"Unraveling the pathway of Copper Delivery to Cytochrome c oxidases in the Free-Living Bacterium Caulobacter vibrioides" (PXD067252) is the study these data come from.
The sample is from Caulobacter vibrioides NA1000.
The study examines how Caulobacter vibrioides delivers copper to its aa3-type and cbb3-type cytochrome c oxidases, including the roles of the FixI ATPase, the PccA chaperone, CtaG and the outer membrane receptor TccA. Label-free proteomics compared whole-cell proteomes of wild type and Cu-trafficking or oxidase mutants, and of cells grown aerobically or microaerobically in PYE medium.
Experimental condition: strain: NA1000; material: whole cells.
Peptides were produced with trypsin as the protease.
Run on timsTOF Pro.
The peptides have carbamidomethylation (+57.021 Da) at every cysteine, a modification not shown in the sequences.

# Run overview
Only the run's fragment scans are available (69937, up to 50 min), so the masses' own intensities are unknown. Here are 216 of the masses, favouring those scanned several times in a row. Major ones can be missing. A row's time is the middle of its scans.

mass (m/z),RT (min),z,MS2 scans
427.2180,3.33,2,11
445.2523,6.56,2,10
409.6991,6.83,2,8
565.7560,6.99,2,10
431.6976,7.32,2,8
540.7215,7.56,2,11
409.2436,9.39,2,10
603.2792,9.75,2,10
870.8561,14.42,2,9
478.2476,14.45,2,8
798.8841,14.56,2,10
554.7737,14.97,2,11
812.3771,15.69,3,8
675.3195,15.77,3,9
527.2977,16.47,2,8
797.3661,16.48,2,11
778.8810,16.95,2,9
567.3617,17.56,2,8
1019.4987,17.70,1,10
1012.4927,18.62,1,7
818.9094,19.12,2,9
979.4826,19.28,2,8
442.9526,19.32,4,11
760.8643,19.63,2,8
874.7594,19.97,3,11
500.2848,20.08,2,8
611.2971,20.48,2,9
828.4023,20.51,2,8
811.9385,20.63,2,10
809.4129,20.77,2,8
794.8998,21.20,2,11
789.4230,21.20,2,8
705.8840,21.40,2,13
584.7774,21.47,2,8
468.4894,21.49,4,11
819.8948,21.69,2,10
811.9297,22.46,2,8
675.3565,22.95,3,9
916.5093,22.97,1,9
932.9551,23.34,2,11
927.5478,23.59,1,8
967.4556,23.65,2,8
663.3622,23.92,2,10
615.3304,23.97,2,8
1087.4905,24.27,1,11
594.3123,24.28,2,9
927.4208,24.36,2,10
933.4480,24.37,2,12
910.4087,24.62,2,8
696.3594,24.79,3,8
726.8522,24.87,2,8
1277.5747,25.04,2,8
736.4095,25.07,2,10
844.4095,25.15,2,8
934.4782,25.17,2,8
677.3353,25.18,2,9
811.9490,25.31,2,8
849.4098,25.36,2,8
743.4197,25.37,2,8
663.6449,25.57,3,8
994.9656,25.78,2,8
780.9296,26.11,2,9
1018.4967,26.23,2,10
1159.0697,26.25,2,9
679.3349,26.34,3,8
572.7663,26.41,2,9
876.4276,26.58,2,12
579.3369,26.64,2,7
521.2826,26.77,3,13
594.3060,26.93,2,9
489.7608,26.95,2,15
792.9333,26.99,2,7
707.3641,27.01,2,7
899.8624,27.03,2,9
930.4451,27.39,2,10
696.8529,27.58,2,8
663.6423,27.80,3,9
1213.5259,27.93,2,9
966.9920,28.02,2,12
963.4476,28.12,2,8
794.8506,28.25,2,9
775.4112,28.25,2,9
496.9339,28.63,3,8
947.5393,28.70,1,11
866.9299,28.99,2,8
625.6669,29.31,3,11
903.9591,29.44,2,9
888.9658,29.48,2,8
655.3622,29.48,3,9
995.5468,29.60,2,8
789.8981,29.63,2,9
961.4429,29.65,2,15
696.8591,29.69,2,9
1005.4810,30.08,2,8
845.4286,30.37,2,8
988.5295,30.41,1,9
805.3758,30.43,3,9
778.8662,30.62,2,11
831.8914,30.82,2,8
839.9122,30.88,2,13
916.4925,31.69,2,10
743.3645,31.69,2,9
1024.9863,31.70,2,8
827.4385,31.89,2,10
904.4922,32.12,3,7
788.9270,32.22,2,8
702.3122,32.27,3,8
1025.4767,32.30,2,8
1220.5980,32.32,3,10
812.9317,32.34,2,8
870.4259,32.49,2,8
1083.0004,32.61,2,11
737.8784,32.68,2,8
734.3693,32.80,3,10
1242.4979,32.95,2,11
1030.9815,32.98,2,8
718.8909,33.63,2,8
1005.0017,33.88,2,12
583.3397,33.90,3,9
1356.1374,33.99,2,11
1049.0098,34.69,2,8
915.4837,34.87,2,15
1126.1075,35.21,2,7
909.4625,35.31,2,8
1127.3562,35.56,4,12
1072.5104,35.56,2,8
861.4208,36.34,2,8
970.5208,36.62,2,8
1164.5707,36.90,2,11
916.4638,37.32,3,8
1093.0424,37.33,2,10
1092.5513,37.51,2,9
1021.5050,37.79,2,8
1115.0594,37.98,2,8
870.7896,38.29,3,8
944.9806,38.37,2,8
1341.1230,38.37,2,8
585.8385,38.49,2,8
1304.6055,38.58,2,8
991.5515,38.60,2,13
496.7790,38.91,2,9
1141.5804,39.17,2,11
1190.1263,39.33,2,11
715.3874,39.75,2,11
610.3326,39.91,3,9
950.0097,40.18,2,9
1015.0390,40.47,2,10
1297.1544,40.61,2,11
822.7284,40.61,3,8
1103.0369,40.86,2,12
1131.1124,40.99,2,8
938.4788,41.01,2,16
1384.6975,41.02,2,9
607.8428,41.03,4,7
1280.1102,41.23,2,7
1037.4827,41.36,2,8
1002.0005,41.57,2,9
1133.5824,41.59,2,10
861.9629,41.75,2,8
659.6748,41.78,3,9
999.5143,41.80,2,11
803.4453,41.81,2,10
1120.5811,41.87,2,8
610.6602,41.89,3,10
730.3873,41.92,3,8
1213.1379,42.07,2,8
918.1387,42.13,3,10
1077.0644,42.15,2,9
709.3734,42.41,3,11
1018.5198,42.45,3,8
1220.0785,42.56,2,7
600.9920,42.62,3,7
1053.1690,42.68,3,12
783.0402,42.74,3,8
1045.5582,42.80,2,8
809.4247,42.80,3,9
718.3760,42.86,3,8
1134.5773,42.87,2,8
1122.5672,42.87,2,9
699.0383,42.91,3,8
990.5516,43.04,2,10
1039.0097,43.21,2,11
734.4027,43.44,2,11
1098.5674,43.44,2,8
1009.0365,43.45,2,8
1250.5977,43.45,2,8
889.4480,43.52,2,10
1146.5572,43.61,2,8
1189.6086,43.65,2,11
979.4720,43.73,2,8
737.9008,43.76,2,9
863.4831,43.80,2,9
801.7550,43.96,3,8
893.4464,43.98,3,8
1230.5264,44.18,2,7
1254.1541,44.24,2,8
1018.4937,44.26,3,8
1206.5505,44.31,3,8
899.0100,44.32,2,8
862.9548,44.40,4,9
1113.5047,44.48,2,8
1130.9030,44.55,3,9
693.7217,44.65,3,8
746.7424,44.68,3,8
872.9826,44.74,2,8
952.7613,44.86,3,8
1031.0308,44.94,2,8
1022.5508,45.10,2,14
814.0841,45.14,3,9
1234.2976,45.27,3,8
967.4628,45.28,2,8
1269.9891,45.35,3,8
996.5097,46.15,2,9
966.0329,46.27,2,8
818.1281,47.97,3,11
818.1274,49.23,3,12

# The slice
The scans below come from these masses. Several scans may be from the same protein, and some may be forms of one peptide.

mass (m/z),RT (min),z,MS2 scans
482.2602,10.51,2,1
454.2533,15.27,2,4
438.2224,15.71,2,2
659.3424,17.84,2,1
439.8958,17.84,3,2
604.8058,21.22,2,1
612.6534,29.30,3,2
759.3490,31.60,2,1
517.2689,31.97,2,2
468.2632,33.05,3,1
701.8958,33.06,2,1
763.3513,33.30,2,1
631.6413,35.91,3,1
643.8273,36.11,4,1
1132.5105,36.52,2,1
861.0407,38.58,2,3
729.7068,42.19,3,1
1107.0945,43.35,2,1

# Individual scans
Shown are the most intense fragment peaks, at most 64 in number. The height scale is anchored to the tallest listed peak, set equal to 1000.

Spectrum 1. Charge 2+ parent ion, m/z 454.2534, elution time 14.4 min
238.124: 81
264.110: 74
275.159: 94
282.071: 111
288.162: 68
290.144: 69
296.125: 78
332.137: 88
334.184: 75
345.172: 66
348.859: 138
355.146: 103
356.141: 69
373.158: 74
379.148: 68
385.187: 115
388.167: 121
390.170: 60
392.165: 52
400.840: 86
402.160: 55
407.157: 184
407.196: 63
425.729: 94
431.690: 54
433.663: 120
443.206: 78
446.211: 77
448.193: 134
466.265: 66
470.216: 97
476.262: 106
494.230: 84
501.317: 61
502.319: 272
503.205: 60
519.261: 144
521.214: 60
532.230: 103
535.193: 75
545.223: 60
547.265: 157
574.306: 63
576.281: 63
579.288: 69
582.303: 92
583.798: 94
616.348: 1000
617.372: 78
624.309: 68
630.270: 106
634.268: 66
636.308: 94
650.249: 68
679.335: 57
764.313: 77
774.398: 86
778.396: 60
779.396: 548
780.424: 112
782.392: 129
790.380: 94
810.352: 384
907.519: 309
Peptide call: KYDQVVR
ID confidence: very likely, 85%
Source protein: Cation/multidrug efflux pump acrB5 (acrB5, A0A0H3CCP7)
Annotation:
- 390.170: b(3)-NH3
- 407.157: YDQ internal
- 407.196: b(3)
- 501.317: y(4)
- 616.348: y(5)
- 779.396: y(6)

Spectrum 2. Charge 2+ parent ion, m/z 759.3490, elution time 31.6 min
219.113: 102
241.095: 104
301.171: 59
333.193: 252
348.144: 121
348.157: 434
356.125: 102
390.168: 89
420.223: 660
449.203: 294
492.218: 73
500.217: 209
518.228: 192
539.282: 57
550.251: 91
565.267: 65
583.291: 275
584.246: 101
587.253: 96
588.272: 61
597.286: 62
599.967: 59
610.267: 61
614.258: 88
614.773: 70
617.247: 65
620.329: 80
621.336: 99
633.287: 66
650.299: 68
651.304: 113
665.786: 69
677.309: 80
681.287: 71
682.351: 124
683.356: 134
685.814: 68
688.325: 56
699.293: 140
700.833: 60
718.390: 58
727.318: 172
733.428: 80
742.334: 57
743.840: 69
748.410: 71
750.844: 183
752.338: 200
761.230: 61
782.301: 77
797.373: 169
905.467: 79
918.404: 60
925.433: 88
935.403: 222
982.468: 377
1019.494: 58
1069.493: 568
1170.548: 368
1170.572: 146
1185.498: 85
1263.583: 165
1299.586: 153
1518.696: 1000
Peptide call: FAETSGQDVYSWK
ID confidence: near certain, 99%
Source protein: Uronate isomerase (uxaC, B8H5V4)
Annotation:
- 219.113: b(2)
- 333.193: y(2)
- 348.157: b(3)
- 420.223: y(3)
- 449.203: b(4)
- 518.228: b(5)-H2O
- 565.267: y(4)-H2O
- 583.291: y(4)
- 650.299: y(11) 2+
- 677.309: y(12)-NH3 2+
- 682.351: y(5)
- 685.814: y(12) 2+
- 750.844: precursor-NH3 2+
- 797.373: y(6)
- 925.433: y(7)
- 935.403: b(9)
- 982.468: y(8)
- 1069.493: y(9)
- 1170.548: y(10)
- 1185.498: b(11)
- 1299.586: y(11)

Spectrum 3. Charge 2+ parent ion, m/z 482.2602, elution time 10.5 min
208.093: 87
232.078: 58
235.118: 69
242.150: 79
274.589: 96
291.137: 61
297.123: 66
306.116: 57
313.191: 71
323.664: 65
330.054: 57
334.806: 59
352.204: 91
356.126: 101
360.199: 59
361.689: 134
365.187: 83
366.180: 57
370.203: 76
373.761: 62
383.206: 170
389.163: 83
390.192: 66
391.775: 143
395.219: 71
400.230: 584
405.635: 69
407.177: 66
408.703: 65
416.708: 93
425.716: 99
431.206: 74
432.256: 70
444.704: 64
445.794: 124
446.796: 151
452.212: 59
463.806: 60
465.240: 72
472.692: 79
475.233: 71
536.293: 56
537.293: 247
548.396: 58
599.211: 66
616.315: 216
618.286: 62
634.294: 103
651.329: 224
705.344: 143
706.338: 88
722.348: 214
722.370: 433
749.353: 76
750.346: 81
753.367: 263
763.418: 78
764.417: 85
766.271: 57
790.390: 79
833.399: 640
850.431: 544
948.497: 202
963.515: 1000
Peptide call: no peptide assigned

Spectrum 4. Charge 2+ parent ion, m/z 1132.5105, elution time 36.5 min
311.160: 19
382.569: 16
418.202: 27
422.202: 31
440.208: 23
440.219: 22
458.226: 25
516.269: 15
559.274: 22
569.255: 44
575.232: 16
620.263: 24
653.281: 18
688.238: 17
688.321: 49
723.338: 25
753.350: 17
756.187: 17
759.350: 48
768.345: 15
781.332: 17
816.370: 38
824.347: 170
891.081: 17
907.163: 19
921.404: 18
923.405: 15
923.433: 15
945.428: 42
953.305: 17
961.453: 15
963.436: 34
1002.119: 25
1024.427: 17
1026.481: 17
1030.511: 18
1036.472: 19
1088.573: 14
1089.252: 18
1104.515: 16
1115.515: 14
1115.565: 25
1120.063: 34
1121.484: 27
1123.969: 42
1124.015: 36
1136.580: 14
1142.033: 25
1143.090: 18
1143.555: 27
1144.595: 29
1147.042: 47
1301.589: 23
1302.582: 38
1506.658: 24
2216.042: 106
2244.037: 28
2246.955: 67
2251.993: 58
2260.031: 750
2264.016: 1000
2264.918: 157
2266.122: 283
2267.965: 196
Peptide call: EQVTETAGFYNTVGFNDDTR
ID confidence: very likely, 90%
Source protein: Uronate isomerase (uxaC, B8H5V4)
Annotation:
- 440.219: b(4)-H2O
- 458.226: b(4)
- 569.255: b(5)-H2O
- 620.263: y(5)
- 688.321: b(6)
- 753.350: y(13) 2+
- 759.350: b(7)
- 816.370: b(8)
- 824.347: y(7)
- 923.433: y(8)
- 945.428: b(9)-H2O
- 963.436: b(9)
- 1121.484: y(10)-NH3
- 1124.015: precursor-NH3 2+
- 1301.589: y(11)
- 2264.016: precursor

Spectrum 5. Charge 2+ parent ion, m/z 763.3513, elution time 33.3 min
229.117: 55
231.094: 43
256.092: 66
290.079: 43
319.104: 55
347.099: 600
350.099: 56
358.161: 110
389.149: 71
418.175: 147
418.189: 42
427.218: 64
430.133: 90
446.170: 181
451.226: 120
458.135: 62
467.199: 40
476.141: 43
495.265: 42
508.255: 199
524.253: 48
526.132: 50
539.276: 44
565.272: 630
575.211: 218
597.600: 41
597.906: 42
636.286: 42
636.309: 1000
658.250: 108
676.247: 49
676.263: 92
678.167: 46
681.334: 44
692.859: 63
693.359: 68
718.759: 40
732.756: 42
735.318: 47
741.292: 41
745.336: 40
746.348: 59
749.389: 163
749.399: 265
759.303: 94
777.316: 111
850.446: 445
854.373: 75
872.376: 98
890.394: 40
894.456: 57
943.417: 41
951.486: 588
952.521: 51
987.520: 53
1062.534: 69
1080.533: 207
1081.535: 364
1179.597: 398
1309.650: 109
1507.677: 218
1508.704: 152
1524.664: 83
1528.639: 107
Peptide call: GCEVETTIAGGFER
ID confidence: near certain, 99%
Source protein: beta-glucosidase (CCNA_01162, A0A0H3C5R6)
Annotation:
- 229.117: EV internal
- 290.079: CE internal
- 319.104: a(3)
- 347.099: b(3)
- 358.161: EVE internal
- 389.149: CEV internal
- 418.175: a(4)
- 446.170: b(4)
- 451.226: y(3)
- 508.255: y(4)
- 565.272: y(5)
- 575.211: b(5)
- 636.309: y(6)
- 658.250: b(6)-H2O
- 676.263: b(6)
- 749.399: y(7)
- 759.303: b(7)-H2O
- 777.316: b(7)
- 850.446: y(8)
- 872.376: b(8)-H2O
- 890.394: b(8)
- 943.417: b(9)-H2O
- 951.486: y(9)
- 1062.534: y(10)-H2O
- 1080.533: y(10)
- 1179.597: y(11)

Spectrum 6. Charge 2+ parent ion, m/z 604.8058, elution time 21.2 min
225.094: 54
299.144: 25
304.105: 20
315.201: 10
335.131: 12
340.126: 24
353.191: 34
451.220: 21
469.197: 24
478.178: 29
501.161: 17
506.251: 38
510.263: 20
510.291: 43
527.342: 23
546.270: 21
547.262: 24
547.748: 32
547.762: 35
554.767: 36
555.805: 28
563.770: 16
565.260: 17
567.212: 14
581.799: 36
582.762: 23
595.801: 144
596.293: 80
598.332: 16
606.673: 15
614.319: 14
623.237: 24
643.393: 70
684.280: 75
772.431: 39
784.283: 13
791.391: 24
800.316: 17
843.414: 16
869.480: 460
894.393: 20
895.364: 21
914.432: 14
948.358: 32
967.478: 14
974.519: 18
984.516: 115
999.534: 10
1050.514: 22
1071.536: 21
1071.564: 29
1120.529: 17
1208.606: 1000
Peptide call: HSDPEGNALLR
ID confidence: near certain, 99%
Source protein: Cation/multidrug efflux pump acrB5 (acrB5, A0A0H3CCP7)
Annotation:
- 225.094: b(2)
- 340.126: b(3)
- 595.801: precursor-H2O 2+
- 596.293: precursor-NH3 2+
- 623.237: b(6)
- 643.393: y(6)
- 772.431: y(7)
- 869.480: y(8)
- 967.478: y(9)-NH3
- 984.516: y(9)
- 1071.536: y(10)
- 1208.606: precursor

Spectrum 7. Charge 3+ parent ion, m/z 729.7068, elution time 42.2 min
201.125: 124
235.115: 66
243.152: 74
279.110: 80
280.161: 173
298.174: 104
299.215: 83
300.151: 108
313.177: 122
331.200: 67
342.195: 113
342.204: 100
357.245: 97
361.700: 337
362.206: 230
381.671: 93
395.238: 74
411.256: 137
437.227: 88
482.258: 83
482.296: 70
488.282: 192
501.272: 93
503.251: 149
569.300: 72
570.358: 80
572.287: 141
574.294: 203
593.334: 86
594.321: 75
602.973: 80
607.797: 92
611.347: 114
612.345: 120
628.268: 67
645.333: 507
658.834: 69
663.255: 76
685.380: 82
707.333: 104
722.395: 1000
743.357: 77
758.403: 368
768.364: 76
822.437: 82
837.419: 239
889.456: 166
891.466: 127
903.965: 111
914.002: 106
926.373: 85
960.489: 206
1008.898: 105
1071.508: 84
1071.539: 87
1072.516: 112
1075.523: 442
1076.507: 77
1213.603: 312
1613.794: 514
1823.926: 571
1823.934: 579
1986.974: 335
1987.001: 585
Peptide call: TVYPISLAEAASFDPHLAER
ID confidence: near certain, 99%
Source protein: beta-glucosidase (CCNA_01162, A0A0H3C5R6)
Annotation:
- 201.125: b(2)
- 298.174: PIS internal
- 313.177: y(5) 2+
- 361.700: y(6) 2+
- 482.296: PISLA internal
- 488.282: y(4)
- 707.333: y(13) 2+
- 722.395: y(6)
- 837.419: y(7)
- 903.965: y(17)-NH3 2+
- 1071.508: y(9)
- 1072.516: y(9) isotope
- 1213.603: y(11)
- 1613.794: y(15)
- 1823.926: y(17)
- 1987.001: y(18)

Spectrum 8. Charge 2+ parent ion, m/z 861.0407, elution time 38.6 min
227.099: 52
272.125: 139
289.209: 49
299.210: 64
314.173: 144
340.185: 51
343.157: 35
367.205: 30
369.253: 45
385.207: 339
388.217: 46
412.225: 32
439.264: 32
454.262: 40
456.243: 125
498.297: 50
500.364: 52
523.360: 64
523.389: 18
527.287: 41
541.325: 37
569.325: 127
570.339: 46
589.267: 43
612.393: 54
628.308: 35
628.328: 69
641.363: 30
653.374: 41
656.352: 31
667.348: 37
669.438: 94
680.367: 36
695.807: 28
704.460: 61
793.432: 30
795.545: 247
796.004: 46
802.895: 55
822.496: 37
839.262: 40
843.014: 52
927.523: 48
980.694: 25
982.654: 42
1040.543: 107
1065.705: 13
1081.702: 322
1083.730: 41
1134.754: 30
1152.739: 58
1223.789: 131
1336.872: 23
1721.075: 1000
Peptide call: LAEAIAATGKPVVVLLR
ID confidence: very likely, 90%
Source protein: beta-glucosidase (CCNA_01162, A0A0H3C5R6)
Annotation:
- 272.125: AEA internal
- 314.173: b(3)
- 385.207: b(4)
- 498.297: b(5)
- 500.364: y(4)
- 569.325: b(6)
- 612.393: y(12) 2+
- 704.460: y(14) 2+
- 795.545: y(7)
- 1081.702: y(10)
- 1134.754: y(11)-H2O
- 1152.739: y(11)
- 1223.789: y(12)
- 1336.872: y(13)
- 1721.075: precursor

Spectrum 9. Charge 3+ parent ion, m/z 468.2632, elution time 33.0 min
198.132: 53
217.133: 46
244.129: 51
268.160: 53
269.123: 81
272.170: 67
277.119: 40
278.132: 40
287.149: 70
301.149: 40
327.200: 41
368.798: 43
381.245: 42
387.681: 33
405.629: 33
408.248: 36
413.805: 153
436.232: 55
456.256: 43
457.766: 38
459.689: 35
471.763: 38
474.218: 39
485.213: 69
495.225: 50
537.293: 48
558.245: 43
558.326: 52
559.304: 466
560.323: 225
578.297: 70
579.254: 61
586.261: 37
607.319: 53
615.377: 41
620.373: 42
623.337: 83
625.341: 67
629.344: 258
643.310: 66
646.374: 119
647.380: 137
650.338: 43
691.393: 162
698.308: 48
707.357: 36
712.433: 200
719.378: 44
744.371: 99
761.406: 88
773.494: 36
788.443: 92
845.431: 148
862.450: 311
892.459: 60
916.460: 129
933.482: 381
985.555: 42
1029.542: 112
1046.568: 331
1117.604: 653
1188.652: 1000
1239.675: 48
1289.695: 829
Peptide call: ITAALATDAFRPR
ID confidence: near certain, 99%
Source protein: Uronate isomerase (uxaC, B8H5V4)
Annotation:
- 244.129: TAA internal
- 268.160: b(3)-H2O
- 272.170: y(2)
- 327.200: AALA internal
- 559.304: y(10) 2+
- 629.344: y(5)-NH3
- 646.374: y(5)
- 744.371: y(6)-NH3
- 761.406: y(6)
- 845.431: y(7)-NH3
- 862.450: y(7)
- 916.460: y(8)-NH3
- 933.482: y(8)
- 1029.542: y(9)-NH3
- 1046.568: y(9)
- 1117.604: y(10)
- 1188.652: y(11)
- 1289.695: y(12)

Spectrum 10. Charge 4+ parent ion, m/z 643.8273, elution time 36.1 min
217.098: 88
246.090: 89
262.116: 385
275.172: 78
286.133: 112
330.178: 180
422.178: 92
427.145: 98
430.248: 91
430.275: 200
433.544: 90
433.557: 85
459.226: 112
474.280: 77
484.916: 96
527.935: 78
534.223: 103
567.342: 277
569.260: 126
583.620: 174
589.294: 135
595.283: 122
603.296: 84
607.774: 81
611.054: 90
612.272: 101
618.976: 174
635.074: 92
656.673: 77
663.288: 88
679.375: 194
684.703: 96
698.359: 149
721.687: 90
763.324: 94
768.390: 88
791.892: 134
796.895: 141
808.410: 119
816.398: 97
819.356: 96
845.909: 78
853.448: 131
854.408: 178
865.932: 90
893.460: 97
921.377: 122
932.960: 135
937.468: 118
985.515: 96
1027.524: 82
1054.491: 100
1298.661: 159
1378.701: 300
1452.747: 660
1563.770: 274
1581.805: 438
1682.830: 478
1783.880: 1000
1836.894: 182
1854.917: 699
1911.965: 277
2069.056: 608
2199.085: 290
Peptide call: FNIETLATTEGPHESLQHHAAIR
ID confidence: near certain, 99%
Source protein: Uronate isomerase (uxaC, B8H5V4)
Annotation:
- 262.116: b(2)
- 430.275: y(4)
- 433.557: y(11) 3+
- 484.916: y(13) 3+
- 527.935: y(14) 3+
- 567.342: y(5)
- 618.976: y(17) 3+
- 656.673: y(18) 3+
- 698.359: y(12) 2+
- 1298.661: y(11)
- 1378.701: y(12)-NH3
- 1452.747: y(13)
- 1563.770: y(14)-H2O
- 1581.805: y(14)
- 1682.830: y(15)
- 1783.880: y(16)
- 1836.894: y(17)-H2O
- 1854.917: y(17)
- 2069.056: y(19)

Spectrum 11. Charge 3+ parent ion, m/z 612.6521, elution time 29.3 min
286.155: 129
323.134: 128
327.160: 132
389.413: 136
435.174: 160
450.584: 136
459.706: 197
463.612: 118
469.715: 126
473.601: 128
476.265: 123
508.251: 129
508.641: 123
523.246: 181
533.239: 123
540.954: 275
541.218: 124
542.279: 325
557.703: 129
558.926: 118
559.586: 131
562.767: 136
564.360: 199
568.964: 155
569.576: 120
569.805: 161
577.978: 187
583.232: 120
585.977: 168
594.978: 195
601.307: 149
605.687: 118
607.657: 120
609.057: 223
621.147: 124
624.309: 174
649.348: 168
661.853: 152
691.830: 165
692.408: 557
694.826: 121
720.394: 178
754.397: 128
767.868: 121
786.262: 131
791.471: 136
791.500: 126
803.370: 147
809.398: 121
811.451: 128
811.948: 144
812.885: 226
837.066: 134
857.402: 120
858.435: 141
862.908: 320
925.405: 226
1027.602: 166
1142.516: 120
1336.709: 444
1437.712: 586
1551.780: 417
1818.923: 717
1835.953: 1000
Peptide call: NTGQVHGDHVVQLYIR
ID confidence: very likely, 90%
Source protein: beta-glucosidase (CCNA_01162, A0A0H3C5R6)
Annotation:
- 523.246: b(10) 2+
- 540.954: y(14) 3+
- 564.360: y(4)
- 692.408: y(5)
- 791.471: y(6)
- 1027.602: y(8)
- 1336.709: y(11)
- 1835.953: precursor

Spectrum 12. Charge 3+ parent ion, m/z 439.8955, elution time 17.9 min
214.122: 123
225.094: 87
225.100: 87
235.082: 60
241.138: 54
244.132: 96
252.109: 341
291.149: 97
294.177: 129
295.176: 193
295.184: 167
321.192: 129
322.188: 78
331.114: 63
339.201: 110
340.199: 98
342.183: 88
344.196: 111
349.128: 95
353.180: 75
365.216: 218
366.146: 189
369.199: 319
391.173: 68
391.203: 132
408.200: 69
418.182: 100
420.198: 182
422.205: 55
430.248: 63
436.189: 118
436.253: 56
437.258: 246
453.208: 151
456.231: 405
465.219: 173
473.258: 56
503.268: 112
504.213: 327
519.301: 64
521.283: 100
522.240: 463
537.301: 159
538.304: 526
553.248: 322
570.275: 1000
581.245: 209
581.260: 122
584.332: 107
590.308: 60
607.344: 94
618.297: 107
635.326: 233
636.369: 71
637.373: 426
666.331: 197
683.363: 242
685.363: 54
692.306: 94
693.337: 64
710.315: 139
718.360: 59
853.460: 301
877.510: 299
Peptide call: NHNVGLLNSHGR
ID confidence: near certain, 99%
Source protein: Uronate isomerase (uxaC, B8H5V4)
Annotation:
- 235.082: b(2)-NH3
- 252.109: b(2)
- 342.183: y(6) 2+
- 349.128: b(3)-NH3
- 366.146: b(3)
- 369.199: y(3)
- 408.200: HNVG internal
- 456.231: y(4)
- 465.219: b(4)
- 522.240: b(5)
- 553.248: y(5)-NH3
- 570.275: y(5)
- 618.297: b(6)-NH3
- 635.326: b(6)
- 666.331: y(6)-NH3
- 683.363: y(6)
- 853.460: y(8)

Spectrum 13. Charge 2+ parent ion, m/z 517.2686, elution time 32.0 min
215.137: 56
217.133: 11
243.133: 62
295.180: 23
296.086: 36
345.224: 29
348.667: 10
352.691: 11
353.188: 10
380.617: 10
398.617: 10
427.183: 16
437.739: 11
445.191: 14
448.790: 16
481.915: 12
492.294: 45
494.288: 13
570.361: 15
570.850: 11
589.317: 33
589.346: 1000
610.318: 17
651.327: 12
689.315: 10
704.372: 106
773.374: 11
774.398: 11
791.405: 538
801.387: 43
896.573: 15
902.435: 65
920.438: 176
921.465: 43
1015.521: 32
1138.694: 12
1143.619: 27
Peptide call: LFPSDPTTR
ID confidence: toss-up, 45%
Other candidates: LFYVSGGYK, long shot, 10%
More than one peptide fits the precursor and some of the fragments.
Source protein: a variant or close relative of Uronate isomerase (uxaC, B8H5V4), if the peptide is right
Annotation, taking the likeliest candidate:
- 773.374: y(7)
- 902.435: y(8)-H2O
- 920.438: y(8)

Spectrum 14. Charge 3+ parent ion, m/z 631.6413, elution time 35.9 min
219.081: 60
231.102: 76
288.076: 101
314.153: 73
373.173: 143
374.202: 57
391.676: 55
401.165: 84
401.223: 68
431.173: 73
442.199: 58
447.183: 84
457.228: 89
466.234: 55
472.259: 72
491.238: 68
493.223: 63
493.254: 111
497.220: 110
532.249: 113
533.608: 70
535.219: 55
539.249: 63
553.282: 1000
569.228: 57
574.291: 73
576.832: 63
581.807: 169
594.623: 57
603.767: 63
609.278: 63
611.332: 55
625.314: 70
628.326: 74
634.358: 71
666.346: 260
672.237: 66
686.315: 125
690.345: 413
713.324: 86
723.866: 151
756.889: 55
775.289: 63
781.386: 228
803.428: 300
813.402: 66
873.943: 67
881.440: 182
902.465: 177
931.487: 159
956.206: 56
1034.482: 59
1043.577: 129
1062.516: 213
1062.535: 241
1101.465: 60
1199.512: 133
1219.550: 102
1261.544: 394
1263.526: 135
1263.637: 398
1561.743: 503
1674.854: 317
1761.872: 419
Peptide call: MSLDDGLVMQIHPGSHR
ID confidence: near certain, 99%
Source protein: Uronate isomerase (uxaC, B8H5V4)
Annotation:
- 219.081: b(2)
- 314.153: b(3)-H2O
- 401.165: LDDG internal
- 401.223: GLVM internal
- 447.183: b(4)
- 472.259: LVMQ internal
- 553.282: y(5)
- 666.346: y(12) 2+
- 690.345: y(6)
- 723.866: y(13) 2+
- 781.386: y(14) 2+
- 803.428: y(7)
- 881.440: y(16) 2+
- 931.487: y(8)
- 1062.535: y(9)
- 1561.743: y(14)
- 1674.854: y(15)
- 1761.872: y(16)

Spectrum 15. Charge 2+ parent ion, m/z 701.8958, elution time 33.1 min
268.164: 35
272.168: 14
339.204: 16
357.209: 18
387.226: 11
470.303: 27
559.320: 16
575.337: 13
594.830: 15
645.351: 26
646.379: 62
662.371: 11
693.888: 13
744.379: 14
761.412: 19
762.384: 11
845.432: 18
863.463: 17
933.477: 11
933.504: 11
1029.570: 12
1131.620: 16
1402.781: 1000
Same neutral mass as scan 9, in a different charge state and at about the same time. Recurring here: that scan's y(2), y(5), y(6) and y(8).
Peptide call: ITAALATDAFRPR
ID confidence: near certain, 99%
Source protein: Uronate isomerase (uxaC, B8H5V4)
Annotation:
- 268.164: b(3)-H2O
- 272.168: y(2)
- 339.204: b(4)-H2O
- 357.209: b(4)
- 470.303: b(5)
- 559.320: y(10) 2+
- 575.337: y(4)
- 594.830: y(11) 2+
- 645.351: y(12) 2+
- 646.379: y(5)
- 744.379: y(6)-NH3
- 761.412: y(6)
- 845.432: y(7)-NH3
- 933.477: y(8)
- 1131.620: b(11)
- 1402.781: precursor

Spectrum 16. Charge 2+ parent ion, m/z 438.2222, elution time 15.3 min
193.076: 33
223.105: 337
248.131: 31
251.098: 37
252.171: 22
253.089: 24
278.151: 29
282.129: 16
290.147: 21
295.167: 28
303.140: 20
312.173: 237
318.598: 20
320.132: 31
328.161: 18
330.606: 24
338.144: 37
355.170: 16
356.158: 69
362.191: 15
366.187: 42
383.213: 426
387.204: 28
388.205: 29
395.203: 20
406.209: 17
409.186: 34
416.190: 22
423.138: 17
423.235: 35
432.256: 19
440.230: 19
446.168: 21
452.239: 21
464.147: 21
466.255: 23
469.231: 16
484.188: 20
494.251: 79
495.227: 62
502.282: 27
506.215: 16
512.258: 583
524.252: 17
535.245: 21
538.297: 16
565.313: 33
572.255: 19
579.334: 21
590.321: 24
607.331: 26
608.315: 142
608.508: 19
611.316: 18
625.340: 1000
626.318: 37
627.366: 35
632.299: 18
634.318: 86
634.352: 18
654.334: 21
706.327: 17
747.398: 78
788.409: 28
Peptide call: SYLEAHR
ID confidence: near certain, 99%
Source protein: Uronate isomerase (uxaC, B8H5V4)
Annotation:
- 223.105: a(2)
- 251.098: b(2)
- 312.173: y(2)
- 320.132: EAH-H2O internal
- 338.144: EAH internal
- 366.187: y(3)-NH3
- 383.213: y(3)
- 494.251: y(4)-H2O
- 495.227: y(4)-NH3
- 512.258: y(4)
- 607.331: y(5)-H2O
- 608.315: y(5)-NH3
- 625.340: y(5)
- 788.409: y(6)

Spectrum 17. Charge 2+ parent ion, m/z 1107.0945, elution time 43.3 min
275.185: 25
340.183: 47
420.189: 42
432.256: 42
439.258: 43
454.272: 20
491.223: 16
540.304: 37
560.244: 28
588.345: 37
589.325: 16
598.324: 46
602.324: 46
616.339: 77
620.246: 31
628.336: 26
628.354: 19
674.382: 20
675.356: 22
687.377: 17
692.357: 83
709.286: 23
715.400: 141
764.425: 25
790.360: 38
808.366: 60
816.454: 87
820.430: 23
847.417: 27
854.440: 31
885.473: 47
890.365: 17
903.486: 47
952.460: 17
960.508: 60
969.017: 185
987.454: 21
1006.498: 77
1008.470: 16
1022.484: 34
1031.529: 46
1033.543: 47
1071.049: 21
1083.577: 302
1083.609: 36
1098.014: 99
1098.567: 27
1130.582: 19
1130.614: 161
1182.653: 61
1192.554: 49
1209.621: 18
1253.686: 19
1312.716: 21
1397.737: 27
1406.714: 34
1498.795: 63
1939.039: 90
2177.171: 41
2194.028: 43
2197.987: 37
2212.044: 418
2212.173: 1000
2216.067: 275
Peptide call: YLPELVTSGAVPVEAVDQAVR
ID confidence: very likely, 90%
Source protein: beta-glucosidase (CCNA_01162, A0A0H3C5R6)
Annotation:
- 439.258: PELV internal
- 540.304: PELVT internal
- 588.345: a(5)
- 598.324: b(5)-H2O
- 616.339: b(5)
- 687.377: y(6)
- 715.400: b(6)
- 816.454: b(7)
- 885.473: b(8)-H2O
- 903.486: b(8)
- 960.508: b(9)
- 969.017: y(19) 2+
- 1031.529: b(10)
- 1083.577: y(10)
- 1098.567: precursor-NH3 2+
- 1130.614: b(11)
- 1182.653: y(11)
- 1253.686: y(12)
- 1397.737: y(14)
- 1498.795: y(15)
Looks chimeric with: NSFAASMVTLGEADGMVTGVTR (2+), giving b(4) 420.189, y(4) 432.256, b(5) 491.223, b(8) 808.366, y(10) 1006.498

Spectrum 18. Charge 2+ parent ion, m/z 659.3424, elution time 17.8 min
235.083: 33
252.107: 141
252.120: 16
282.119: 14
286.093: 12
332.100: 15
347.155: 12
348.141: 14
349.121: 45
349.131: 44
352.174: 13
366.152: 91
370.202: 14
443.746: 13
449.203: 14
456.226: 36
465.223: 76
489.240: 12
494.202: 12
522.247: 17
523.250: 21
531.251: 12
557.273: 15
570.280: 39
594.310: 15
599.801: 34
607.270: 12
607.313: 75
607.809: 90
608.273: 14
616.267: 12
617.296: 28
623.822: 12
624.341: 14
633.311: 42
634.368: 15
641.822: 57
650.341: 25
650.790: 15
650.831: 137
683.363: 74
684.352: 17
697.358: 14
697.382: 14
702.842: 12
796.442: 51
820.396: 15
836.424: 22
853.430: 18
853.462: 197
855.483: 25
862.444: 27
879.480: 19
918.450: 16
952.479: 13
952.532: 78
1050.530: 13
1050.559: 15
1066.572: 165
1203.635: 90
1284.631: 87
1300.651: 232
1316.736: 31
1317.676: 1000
Same neutral mass as scan 12, at another charge and at about the same time. Shared peaks include that scan's b(2), b(3), b(4), b(5), y(4), y(5), y(6) and y(8).
Peptide call: NHNVGLLNSHGR
ID confidence: near certain, 99%
Source protein: Uronate isomerase (uxaC, B8H5V4)
Annotation:
- 235.083: b(2)-NH3
- 252.107: b(2)
- 282.119: SHG internal
- 348.141: b(3)-H2O
- 349.121: b(3)-NH3
- 352.174: y(3)-NH3
- 366.152: b(3)
- 456.226: y(4)
- 465.223: b(4)
- 522.247: b(5)
- 570.280: y(5)
- 650.341: precursor-H2O 2+
- 650.831: precursor-NH3 2+
- 683.363: y(6)
- 796.442: y(7)
- 836.424: y(8)-NH3
- 853.462: y(8)
- 862.444: b(8)
- 952.532: y(9)
- 1066.572: y(10)
- 1203.635: y(11)
- 1317.676: precursor

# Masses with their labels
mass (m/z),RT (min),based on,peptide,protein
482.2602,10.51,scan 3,unassigned,-
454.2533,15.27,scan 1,KYDQVVR,acrB5
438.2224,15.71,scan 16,SYLEAHR,uxaC
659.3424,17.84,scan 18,NHNVGLLNSHGR,uxaC
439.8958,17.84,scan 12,NHNVGLLNSHGR,uxaC
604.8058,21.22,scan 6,HSDPEGNALLR,acrB5
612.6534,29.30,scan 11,NTGQVHGDHVVQLYIR,beta-glucosidase (A0A0H3C5R6)
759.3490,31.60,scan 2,FAETSGQDVYSWK,uxaC
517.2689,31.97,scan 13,LFPSDPTTR (only a guess),"a variant or close relative of uxaC, if the peptide is right"
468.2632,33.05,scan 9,ITAALATDAFRPR,uxaC
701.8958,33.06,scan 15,ITAALATDAFRPR,uxaC
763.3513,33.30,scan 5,GCEVETTIAGGFER,beta-glucosidase (A0A0H3C5R6)
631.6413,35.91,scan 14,MSLDDGLVMQIHPGSHR,uxaC
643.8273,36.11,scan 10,FNIETLATTEGPHESLQHHAAIR,uxaC
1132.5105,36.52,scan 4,EQVTETAGFYNTVGFNDDTR,uxaC
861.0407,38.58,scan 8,LAEAIAATGKPVVVLLR,beta-glucosidase (A0A0H3C5R6)
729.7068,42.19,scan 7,TVYPISLAEAASFDPHLAER,beta-glucosidase (A0A0H3C5R6)
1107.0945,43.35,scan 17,YLPELVTSGAVPVEAVDQAVR,beta-glucosidase (A0A0H3C5R6)

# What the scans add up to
- Scans 1 and 6: 2 peptides of Cation/multidrug efflux pump acrB5 (acrB5, A0A0H3CCP7). These scans cover residues 106-112 and 491-501 of its 1022 residues.
- Scans 2, 4, 9, 10, 12, 14, 15, 16 and 18: 7 peptides of Uronate isomerase (uxaC, B8H5V4). These scans cover residues 143-155, 161-183, 215-234, 296-324 and 399-418 of its 487 residues. Scan 13 may belong here too.
- Scans 5, 7, 8, 11 and 17: 5 peptides of beta-glucosidase (CCNA_01162, A0A0H3C5R6). These scans cover residues 135-154, 344-364, 477-490, 530-546 and 674-689 of its 767 residues.